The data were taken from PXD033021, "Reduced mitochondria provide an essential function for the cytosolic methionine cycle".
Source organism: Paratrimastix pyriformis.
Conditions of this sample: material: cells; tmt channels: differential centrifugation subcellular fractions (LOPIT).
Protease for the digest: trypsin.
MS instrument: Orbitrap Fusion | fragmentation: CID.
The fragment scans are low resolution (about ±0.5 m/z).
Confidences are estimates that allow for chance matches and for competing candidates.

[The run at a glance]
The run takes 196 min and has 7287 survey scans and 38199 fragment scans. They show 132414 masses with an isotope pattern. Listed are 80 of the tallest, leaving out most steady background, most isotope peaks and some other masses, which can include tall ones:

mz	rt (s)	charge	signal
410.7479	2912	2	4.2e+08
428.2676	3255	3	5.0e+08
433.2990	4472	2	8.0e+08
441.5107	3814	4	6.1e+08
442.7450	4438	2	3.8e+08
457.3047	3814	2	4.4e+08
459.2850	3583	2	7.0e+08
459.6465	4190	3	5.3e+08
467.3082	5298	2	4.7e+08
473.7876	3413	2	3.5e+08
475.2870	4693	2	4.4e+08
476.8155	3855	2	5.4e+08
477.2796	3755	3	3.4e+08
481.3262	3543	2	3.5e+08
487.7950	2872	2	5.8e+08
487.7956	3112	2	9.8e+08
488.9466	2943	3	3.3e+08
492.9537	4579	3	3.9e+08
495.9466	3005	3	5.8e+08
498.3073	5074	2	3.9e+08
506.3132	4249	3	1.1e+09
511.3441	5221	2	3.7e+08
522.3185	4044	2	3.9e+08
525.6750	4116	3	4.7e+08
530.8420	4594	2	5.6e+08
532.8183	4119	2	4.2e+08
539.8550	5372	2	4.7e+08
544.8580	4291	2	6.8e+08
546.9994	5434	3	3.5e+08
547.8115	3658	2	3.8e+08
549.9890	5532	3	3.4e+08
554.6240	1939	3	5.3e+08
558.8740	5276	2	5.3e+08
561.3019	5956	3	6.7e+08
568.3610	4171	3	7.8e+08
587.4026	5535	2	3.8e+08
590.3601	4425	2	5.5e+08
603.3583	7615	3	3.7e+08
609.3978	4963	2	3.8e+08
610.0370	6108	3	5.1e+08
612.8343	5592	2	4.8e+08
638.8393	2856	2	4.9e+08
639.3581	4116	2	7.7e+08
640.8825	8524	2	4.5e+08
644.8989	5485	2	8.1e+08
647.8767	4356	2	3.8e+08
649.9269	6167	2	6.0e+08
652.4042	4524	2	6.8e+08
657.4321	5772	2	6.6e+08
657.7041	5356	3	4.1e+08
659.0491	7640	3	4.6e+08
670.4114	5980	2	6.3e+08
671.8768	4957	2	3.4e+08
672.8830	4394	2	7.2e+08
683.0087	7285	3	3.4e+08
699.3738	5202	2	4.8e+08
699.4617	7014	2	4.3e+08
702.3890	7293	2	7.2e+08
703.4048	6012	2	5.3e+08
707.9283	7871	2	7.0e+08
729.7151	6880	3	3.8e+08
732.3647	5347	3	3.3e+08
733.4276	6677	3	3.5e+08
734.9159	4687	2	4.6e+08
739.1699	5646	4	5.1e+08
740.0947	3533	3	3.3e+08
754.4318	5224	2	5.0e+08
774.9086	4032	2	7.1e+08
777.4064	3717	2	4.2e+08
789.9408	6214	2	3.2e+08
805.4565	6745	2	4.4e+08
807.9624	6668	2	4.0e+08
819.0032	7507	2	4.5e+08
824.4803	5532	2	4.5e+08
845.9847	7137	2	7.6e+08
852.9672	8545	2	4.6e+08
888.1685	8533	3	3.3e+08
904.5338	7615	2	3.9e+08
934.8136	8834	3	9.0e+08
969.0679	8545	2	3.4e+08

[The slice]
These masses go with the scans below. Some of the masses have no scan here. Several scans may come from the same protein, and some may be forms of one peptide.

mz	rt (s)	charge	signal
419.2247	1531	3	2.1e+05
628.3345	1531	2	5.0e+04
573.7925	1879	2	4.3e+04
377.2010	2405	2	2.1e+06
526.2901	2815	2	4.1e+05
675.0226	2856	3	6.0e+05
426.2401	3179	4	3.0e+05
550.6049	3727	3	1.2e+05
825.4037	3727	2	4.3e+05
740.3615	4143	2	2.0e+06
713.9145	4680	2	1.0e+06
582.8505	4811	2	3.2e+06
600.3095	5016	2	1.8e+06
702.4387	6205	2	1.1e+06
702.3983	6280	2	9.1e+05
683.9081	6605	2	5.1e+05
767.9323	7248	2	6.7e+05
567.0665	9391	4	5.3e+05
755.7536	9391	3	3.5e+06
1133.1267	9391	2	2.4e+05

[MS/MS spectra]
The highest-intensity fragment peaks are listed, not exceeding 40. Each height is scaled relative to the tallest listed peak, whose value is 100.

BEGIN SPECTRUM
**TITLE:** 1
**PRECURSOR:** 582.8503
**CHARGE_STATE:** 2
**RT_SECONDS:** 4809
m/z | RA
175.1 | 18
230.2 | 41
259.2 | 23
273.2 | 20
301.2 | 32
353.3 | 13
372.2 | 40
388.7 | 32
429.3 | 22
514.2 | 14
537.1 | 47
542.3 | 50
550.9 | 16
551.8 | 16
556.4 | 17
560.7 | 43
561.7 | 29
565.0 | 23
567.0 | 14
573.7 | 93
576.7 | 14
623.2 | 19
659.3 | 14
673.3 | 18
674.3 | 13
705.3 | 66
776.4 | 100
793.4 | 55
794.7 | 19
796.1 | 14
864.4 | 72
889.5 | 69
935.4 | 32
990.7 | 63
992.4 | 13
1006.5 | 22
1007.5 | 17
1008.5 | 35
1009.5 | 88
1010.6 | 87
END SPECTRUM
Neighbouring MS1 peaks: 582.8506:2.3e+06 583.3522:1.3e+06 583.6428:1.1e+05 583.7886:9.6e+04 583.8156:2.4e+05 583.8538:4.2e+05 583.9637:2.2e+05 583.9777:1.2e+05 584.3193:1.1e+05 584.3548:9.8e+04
Ranked matches: {"[TMT6plex]-AAGIYALTR": 0.99}
Peak assignments: y1 = 175.1, y5 = 623.2, y7 = 793.4, y8 = 864.4, b1 = 301.2, b2 = 372.2, b3 = 429.3, b4 = 542.3, b5 = 705.3, b6 = 776.4, b7 = 889.5, b8 = 990.7, y2-NH3 = 259.2, a1 = 273.2, parent-H2O^2 = 573.7

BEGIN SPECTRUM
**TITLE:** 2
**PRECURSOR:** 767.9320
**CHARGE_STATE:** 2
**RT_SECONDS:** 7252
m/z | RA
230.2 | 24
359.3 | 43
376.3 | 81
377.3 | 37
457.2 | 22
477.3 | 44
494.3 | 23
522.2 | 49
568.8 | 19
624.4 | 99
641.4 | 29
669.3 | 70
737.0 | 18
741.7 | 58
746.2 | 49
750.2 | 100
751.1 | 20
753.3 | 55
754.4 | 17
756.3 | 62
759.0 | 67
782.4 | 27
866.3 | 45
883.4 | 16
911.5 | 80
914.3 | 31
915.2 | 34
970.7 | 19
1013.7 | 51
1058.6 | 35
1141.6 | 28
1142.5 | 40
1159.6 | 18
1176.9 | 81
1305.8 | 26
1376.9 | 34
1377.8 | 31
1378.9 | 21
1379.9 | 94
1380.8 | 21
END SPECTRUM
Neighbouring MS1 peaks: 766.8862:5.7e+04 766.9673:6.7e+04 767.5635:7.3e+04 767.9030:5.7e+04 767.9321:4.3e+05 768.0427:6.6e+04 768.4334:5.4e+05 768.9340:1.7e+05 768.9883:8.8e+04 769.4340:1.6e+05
Ranked matches: {"[TMT6plex]-EYFLEFTK[TMT6plex]": 0.99}
Peak assignments: y1 = 376.3, y2 = 477.3, y3 = 624.4, y4 = 753.3, y6 = 1013.7, b1 = 359.3, b2 = 522.2, b3 = 669.3, b4 = 782.4, b5 = 911.5, b6 = 1058.6, b7 = 1159.6, b7-H2O = 1141.6, a2 = 494.3, a3 = 641.4, a5 = 883.4, parent-H2O^2 = 759.0, y4+i = 754.4

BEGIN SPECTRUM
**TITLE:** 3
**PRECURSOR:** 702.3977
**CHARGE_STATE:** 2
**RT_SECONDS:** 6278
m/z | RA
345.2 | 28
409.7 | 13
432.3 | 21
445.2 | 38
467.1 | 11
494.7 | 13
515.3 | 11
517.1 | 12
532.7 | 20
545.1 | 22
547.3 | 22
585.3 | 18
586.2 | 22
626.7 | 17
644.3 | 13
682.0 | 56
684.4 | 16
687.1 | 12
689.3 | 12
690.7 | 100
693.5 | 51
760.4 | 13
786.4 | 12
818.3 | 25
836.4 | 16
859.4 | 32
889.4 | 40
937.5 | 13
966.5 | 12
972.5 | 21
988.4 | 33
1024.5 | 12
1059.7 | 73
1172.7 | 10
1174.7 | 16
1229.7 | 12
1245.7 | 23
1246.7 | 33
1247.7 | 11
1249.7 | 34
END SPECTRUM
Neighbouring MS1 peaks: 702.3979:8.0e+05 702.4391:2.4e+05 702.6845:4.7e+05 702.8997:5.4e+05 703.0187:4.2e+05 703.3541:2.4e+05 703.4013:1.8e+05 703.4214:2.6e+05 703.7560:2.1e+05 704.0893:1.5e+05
Ranked matches: {"[TMT6plex]-DSIC[Carbamidomethyl]LAVAIGR": 0.99}
Peak assignments: y5 = 515.3, y6 = 586.2, y8 = 859.4, y9 = 972.5, y10 = 1059.7, b2 = 432.3, b3 = 545.1, b5 = 818.3, b6 = 889.4, b7 = 988.4, b9 = 1172.7, b10 = 1229.7, b4-H2O = 687.1, a3 = 517.1, y3 or b1 = 345.2, parent-H2O^2 = 693.5

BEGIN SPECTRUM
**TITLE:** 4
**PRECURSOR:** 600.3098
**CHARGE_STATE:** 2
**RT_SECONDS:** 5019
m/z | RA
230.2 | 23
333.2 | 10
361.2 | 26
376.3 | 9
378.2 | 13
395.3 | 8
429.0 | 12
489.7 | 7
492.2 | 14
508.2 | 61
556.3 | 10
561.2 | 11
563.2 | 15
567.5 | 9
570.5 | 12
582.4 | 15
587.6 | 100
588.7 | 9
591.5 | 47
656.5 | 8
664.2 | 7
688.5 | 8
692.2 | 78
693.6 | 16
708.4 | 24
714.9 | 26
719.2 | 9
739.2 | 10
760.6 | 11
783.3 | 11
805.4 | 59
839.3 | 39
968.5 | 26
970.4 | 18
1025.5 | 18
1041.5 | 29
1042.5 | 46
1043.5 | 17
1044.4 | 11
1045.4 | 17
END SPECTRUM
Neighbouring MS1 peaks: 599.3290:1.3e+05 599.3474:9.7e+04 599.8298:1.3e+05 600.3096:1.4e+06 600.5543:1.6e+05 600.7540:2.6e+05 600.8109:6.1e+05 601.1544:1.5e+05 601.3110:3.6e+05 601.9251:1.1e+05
Ranked matches: {"[TMT6plex]-MMAEIYGR": 0.99}
Peak assignments: y3 = 395.3, y4 = 508.2, y6 = 708.4, y7 = 839.3, b1 = 361.2, b2 = 492.2, b3 = 563.2, b4 = 692.2, b5 = 805.4, b6 = 968.5, b7 = 1025.5, y3-NH3 = 378.2, a1 = 333.2, a4 = 664.2, parent-H2O^2 = 591.5

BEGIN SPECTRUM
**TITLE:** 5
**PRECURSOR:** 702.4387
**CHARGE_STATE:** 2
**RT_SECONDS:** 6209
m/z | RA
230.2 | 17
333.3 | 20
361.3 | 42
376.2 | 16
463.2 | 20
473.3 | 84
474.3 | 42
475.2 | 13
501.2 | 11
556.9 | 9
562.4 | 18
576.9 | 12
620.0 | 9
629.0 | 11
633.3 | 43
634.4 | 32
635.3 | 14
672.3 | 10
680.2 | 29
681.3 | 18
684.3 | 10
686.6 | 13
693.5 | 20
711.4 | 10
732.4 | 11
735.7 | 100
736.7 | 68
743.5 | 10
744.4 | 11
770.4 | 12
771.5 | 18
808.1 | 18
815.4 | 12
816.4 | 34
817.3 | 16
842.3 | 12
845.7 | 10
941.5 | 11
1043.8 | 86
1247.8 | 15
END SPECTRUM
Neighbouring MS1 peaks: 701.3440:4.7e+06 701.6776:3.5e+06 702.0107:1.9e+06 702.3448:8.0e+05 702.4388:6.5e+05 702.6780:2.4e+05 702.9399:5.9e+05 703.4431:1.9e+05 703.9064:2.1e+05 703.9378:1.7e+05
Ranked matches: {"[TMT6plex]-MPTLVAVSK[TMT6plex]": 0.99}
Peak assignments: y1 = 376.2, y2 = 463.2, y3 = 562.4, y4 = 633.3, y5 = 732.4, y6 = 845.7, y8 = 1043.8, b1 = 361.3, b4 = 672.3, b5 = 771.5, b6 = 842.3, b7 = 941.5, a1 = 333.3, a5 = 743.5, parent-H2O^2 = 693.5

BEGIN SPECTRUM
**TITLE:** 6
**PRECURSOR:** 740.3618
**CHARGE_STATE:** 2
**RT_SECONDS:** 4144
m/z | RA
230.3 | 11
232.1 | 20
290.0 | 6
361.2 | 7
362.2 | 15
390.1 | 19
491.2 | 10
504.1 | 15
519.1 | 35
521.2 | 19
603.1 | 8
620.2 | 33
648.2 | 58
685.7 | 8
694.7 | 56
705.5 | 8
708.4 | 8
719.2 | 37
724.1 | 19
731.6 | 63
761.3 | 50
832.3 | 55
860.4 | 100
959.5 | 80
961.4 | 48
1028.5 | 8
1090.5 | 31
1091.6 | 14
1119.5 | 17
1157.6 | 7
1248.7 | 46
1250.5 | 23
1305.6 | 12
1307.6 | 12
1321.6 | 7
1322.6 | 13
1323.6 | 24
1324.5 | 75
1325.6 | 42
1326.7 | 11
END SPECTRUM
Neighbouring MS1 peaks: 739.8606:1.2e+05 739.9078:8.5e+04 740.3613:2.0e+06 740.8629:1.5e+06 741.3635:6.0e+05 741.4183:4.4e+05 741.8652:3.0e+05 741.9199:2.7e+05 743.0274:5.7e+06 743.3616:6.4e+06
Ranked matches: {"[TMT6plex]-C[Carbamidomethyl]EELVVC[Carbamidomethyl]EGR": 0.99}
Peak assignments: y2 = 232.1, y3 = 361.2, y4 = 521.2, y5 = 620.2, y6 = 719.2, y7 = 832.3, y8 = 961.4, y9 = 1090.5, b1 = 390.1, b2 = 519.1, b3 = 648.2, b4 = 761.3, b5 = 860.4, b6 = 959.5, b7 = 1119.5, b8 = 1248.7, b9 = 1305.6, y4-NH3 = 504.1, y5-NH3 = 603.1, a1 = 362.2, a2 = 491.2, parent-H2O^2 = 731.6, y9+i = 1091.6

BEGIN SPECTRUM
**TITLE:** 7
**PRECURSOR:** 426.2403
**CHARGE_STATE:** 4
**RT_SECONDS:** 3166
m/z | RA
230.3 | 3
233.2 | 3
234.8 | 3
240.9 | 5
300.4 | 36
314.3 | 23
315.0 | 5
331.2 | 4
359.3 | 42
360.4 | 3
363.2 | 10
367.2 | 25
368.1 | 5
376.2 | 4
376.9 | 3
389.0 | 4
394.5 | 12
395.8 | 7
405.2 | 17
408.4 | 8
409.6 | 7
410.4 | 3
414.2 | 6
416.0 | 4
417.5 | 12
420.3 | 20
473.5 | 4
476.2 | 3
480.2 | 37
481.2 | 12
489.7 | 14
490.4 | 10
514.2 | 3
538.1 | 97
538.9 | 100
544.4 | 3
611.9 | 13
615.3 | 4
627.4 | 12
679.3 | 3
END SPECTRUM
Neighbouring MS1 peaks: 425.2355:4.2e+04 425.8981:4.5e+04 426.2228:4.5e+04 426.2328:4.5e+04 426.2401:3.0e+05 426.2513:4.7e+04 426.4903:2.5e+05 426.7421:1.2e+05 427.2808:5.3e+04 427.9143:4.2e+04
Ranked matches: {"[TMT6plex]-HIFPPEHAQQLR": 0.99}
Peak assignments: y5 = 615.3, y6^2 = 376.9, y8^2 = 489.7, y9^2 = 538.1, y9^3 = 359.3, y10^2 = 611.9, y10^3 = 408.4, b1 = 367.2, b2 = 480.2, b3 = 627.4, b3^2 = 314.3, b4^2 or b7^3 = 363.2, b1+i = 368.1, b2+i = 481.2

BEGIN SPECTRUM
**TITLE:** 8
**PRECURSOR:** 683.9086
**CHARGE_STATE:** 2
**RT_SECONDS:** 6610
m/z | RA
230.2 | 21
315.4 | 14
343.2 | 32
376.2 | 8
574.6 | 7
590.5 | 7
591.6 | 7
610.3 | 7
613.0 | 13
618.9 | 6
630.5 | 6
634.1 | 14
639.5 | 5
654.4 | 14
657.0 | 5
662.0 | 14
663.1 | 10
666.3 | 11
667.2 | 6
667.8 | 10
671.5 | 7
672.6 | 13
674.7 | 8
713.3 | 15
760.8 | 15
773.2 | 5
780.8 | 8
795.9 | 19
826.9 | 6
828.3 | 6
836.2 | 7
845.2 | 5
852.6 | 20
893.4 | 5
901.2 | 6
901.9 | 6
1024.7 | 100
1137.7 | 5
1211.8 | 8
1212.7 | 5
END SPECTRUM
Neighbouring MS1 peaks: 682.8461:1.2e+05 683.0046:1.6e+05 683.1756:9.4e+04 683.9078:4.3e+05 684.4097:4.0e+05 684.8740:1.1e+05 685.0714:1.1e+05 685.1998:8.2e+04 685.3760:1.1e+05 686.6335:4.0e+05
Ranked matches: {"[TMT6plex]-LPTIPLAC[Carbamidomethyl]PR": 0.45}
Peak assignments: y6 = 713.3, y9 = 1024.7, b1 = 343.2, b4 = 654.4, a1 = 315.4, parent-H2O^2 = 674.7

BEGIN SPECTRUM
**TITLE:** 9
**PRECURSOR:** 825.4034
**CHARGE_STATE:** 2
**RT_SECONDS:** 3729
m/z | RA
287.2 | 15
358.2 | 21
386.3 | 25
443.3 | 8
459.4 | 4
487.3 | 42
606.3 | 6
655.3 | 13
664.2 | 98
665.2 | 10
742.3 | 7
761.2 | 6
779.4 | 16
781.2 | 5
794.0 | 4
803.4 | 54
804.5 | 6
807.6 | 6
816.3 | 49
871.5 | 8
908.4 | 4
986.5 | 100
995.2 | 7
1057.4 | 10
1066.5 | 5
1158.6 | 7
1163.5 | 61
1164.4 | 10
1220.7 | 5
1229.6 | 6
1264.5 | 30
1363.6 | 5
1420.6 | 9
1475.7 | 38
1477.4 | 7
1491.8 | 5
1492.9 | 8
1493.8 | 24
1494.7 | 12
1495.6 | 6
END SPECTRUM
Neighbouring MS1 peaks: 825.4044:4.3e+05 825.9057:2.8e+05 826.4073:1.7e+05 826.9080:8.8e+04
Ranked matches: {"[TMT6plex]-GVTPASEDATAMDR": 0.99}
Peak assignments: y6 = 664.2, y7 = 779.4, y8 = 908.4, y10 = 1066.5, y11 = 1163.5, y12 = 1264.5, y13 = 1363.6, b1 = 287.2, b2 = 386.3, b3 = 487.3, b5 = 655.3, b6 = 742.3, b7 = 871.5, b8 = 986.5, b9 = 1057.4, b10 = 1158.6, b11 = 1229.6, b13 = 1475.7, y7-H2O = 761.2, a2 = 358.2, a3 = 459.4, parent-H2O^2 = 816.3, y6+i = 665.2, y11+i = 1164.4

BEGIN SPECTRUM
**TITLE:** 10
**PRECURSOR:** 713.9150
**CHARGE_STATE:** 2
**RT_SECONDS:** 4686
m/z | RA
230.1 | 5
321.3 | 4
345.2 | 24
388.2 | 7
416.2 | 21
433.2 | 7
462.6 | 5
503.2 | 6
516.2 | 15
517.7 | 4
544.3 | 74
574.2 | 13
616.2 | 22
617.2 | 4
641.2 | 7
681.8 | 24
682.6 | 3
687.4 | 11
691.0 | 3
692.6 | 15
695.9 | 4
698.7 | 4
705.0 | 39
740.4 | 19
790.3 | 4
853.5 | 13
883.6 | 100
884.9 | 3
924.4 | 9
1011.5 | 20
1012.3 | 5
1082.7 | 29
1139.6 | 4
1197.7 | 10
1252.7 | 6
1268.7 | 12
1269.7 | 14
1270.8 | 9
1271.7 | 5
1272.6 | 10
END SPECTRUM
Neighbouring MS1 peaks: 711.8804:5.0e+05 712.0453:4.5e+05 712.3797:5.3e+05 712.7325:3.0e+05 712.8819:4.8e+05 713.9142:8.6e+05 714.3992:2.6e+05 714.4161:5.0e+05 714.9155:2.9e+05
Ranked matches: {"[TMT6plex]-DAQPVIASAGLR": 0.99}
Peak assignments: y5 = 503.2, y6 = 574.2, y7 = 687.4, y9 = 883.6, y11 = 1082.7, b3 = 544.3, b4 = 641.2, b5 = 740.4, b6 = 853.5, b7 = 924.4, b10 = 1139.6, b11 = 1252.7, y9-H2O^2 = 433.2, a2 = 388.2, a3 = 516.2, y3 or b1 = 345.2, b2 or y4 = 416.2, b8 or y10 = 1011.5, parent-H2O^2 = 705.0

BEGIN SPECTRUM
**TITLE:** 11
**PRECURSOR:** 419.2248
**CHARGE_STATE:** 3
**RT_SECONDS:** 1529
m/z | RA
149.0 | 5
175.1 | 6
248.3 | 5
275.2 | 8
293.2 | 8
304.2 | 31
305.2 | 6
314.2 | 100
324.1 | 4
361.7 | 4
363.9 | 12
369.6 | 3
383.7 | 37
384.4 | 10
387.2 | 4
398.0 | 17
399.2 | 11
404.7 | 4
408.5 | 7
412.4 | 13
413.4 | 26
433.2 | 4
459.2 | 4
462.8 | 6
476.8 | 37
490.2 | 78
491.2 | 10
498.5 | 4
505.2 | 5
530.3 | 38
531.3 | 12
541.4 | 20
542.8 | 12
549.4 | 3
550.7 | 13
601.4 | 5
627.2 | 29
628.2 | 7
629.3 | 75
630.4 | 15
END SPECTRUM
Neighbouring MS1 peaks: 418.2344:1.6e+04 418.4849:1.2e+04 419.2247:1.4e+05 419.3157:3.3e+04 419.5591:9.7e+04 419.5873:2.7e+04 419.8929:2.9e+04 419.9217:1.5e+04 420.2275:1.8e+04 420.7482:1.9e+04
Ranked matches: {"[TMT6plex]-GATAVHGEER": 0.99}
Peak assignments: y1 = 175.1, y2 = 304.2, y3 = 433.2, y4 = 490.2, y5 = 627.2, y5^2 = 314.2, y6^2 = 363.9, b3 = 459.2, b4 = 530.3, b5 = 629.3, b6^2 = 383.7, b7^2 = 412.4, b8^2 = 476.8, b9^2 = 541.4, parent-H2O^3 = 413.4, y4+i = 491.2, b4+i = 531.3, y5+i = 628.2, b5+i = 630.4

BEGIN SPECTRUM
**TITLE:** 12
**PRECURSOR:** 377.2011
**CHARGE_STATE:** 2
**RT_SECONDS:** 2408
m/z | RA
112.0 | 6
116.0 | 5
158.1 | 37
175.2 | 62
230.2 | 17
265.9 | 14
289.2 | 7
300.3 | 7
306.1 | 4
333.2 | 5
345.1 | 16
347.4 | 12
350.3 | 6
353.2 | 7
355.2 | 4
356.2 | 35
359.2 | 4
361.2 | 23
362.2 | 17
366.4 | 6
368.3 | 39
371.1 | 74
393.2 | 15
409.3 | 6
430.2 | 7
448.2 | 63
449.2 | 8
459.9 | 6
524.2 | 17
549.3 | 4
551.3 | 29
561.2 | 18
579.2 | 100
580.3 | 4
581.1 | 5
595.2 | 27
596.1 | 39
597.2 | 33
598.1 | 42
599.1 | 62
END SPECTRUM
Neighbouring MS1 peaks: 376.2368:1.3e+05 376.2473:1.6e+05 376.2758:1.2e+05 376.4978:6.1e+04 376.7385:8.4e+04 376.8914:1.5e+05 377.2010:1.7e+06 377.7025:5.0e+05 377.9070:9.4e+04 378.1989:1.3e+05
Ranked matches: no reliable match

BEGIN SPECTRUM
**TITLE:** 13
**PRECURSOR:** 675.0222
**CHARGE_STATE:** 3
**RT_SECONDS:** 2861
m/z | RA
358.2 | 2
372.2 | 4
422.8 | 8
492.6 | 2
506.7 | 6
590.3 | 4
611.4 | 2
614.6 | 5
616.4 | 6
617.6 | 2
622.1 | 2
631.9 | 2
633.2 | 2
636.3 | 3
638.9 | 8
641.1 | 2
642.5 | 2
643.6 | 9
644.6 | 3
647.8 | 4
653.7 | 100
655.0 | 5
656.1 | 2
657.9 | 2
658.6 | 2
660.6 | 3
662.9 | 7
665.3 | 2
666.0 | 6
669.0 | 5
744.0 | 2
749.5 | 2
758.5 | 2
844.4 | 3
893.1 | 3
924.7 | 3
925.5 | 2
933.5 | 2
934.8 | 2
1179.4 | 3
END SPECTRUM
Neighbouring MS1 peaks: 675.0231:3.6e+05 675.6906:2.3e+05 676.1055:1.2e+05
Ranked matches: {"[TMT6plex]-K[TMT6plex]GVTPASEDATAM[Oxidation]DR": 0.70}
Peak assignments: y11 = 1179.4, y11^2 = 590.3, y12^2 = 641.1, b4^2 = 422.8, a2 = 616.4

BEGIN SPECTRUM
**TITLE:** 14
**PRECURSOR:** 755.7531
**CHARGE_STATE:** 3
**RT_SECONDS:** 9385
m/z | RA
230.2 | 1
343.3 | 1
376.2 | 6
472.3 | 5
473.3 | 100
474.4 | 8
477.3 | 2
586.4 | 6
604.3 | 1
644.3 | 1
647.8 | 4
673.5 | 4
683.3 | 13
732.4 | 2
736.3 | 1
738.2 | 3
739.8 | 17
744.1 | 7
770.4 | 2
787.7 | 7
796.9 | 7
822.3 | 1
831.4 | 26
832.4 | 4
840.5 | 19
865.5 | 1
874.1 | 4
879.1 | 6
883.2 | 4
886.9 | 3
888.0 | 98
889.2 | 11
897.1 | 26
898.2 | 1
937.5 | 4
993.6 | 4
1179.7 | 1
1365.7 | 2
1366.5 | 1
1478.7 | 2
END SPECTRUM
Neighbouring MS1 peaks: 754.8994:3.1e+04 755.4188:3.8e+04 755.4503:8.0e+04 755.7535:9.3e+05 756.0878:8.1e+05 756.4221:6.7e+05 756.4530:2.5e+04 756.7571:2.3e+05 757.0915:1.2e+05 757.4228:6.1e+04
Ranked matches: {"[TMT6plex]-INFQGGFWDAINSIPK[TMT6plex]": 0.99}
Peak assignments: y1 = 376.2, y2 = 473.3, y4 = 673.5, b1 = 343.3, b3 = 604.3, b4 = 732.4, b7 = 993.6, b9^2 = 647.8, b10 = 1365.7, b10^2 = 683.3, b11 = 1478.7, b11^2 = 739.8, b12^2 = 796.9, b13^2 = 840.5, b14^2 = 897.1, b14-H2O^2 = 888.0, y13^2 or b13-H2O^2 = 831.4, y2+i = 474.4

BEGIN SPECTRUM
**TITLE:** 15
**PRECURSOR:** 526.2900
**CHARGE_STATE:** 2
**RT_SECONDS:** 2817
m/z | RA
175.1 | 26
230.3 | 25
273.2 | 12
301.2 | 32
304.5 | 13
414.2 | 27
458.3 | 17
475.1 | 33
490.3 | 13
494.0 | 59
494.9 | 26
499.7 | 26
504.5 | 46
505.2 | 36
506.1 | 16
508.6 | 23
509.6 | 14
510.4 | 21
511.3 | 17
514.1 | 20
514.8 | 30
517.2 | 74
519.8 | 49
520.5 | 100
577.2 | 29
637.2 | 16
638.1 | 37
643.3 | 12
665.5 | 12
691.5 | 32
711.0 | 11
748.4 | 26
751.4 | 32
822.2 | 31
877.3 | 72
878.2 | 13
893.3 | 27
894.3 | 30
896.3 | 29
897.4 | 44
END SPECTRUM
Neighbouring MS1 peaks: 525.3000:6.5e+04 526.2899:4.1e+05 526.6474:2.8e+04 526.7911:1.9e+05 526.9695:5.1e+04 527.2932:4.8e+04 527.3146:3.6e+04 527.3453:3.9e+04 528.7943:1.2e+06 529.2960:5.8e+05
Ranked matches: {"[TMT6plex]-ALYGGGER": 0.99}
Peak assignments: y1 = 175.1, y5 = 475.1, y6 = 638.1, y7 = 751.4, b1 = 301.2, b2 = 414.2, b3 = 577.2, b5 = 691.5, b6 = 748.4, b7 = 877.3, a1 = 273.2, parent-H2O^2 = 517.2, b7+i = 878.2

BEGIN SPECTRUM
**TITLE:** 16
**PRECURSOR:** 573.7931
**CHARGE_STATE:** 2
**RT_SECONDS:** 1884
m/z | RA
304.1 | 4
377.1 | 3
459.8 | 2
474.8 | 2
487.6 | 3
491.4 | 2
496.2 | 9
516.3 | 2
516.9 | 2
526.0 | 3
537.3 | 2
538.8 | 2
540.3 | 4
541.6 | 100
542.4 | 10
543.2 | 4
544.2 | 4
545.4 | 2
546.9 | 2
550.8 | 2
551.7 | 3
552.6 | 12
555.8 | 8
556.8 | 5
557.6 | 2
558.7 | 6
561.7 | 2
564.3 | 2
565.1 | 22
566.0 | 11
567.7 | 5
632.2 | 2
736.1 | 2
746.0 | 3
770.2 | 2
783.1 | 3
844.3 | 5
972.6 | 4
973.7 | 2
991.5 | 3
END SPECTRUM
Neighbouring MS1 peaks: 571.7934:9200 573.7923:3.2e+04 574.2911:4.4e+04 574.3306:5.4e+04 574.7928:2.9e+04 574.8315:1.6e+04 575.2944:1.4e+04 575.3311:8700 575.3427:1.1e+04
Ranked matches: {"[TMT6plex]-M[Oxidation]PSANPER": 0.90}
Peak assignments: y2 = 304.1, b1 = 377.1, b4 = 632.2

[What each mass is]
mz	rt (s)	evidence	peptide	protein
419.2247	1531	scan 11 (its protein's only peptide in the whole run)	[TMT6plex]-GATAVHGEER	MBL fold metallo-hydrolase (A0ABQ8UQC6) (rests on one peptide)
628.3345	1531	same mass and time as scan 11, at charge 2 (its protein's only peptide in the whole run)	[TMT6plex]-GATAVHGEER	MBL fold metallo-hydrolase (A0ABQ8UQC6) (rests on one peptide)
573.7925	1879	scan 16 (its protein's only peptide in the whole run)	[TMT6plex]-M[Oxidation]PSANPER	CBL-interacting protein kinase 23 (A0ABQ8UU28) (rests on one peptide)
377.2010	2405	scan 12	unassigned	-
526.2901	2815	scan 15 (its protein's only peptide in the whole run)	[TMT6plex]-ALYGGGER	RING-type E3 ubiquitin transferase (A0ABQ8USS1) (rests on one peptide)
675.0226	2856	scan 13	[TMT6plex]-K[TMT6plex]GVTPASEDATAM[Oxidation]DR (uncertain)	Pyridoxal phosphate homeostasis protein (A0ABQ8URF6), if the peptide is right
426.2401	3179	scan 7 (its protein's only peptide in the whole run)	[TMT6plex]-HIFPPEHAQQLR	Uncharacterized protein (A0ABQ8U4E4) (rests on one peptide)
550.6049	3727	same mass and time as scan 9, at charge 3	[TMT6plex]-GVTPASEDATAMDR	Pyridoxal phosphate homeostasis protein (A0ABQ8URF6)
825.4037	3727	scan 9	[TMT6plex]-GVTPASEDATAMDR	Pyridoxal phosphate homeostasis protein (A0ABQ8URF6)
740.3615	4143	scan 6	[TMT6plex]-C[Carbamidomethyl]EELVVC[Carbamidomethyl]EGR	Ribosomal RNA-processing protein 43 (A0ABQ8UUM0)
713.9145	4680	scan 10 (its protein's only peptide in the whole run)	[TMT6plex]-DAQPVIASAGLR	Uncharacterized protein (A0ABQ8UAP8) (rests on one peptide)
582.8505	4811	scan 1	[TMT6plex]-AAGIYALTR	Ribosomal RNA-processing protein 43 (A0ABQ8UUM0)
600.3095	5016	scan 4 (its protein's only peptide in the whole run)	[TMT6plex]-MMAEIYGR	Cathepsin Z (A0ABQ8UMX5) (rests on one peptide)
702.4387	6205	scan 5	[TMT6plex]-MPTLVAVSK[TMT6plex]	Pyridoxal phosphate homeostasis protein (A0ABQ8URF6)
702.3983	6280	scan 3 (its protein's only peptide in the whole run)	[TMT6plex]-DSIC[Carbamidomethyl]LAVAIGR	Equilibrative Nucleoside Transporter (A0ABQ8UUF7) (rests on one peptide)
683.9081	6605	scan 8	[TMT6plex]-LPTIPLAC[Carbamidomethyl]PR (only a guess)	Uncharacterized protein (A0ABQ8UUP0), if the peptide is right
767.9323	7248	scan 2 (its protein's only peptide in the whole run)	[TMT6plex]-EYFLEFTK[TMT6plex]	COMM domain-containing protein (A0ABQ8UKL4) (rests on one peptide)
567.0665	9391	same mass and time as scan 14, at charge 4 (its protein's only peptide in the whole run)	[TMT6plex]-INFQGGFWDAINSIPK[TMT6plex]	Derlin (A0ABQ8UH69) (rests on one peptide)
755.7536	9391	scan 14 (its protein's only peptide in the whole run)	[TMT6plex]-INFQGGFWDAINSIPK[TMT6plex]	Derlin (A0ABQ8UH69) (rests on one peptide)
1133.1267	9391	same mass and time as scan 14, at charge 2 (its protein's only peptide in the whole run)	[TMT6plex]-INFQGGFWDAINSIPK[TMT6plex]	Derlin (A0ABQ8UH69) (rests on one peptide)

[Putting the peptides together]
- Scans 1 and 6: 2 peptides of Ribosomal RNA-processing protein 43 (PAPYR_3458, A0ABQ8UUM0). These scans cover residues 144-153 and 196-204 of its 351 residues.
- Scans 5 and 9: 2 peptides of Pyridoxal phosphate homeostasis protein (PAPYR_2488, A0ABQ8URF6). These scans cover residues 43-51 and 166-179 of its 316 residues. Scan 13 may belong here too.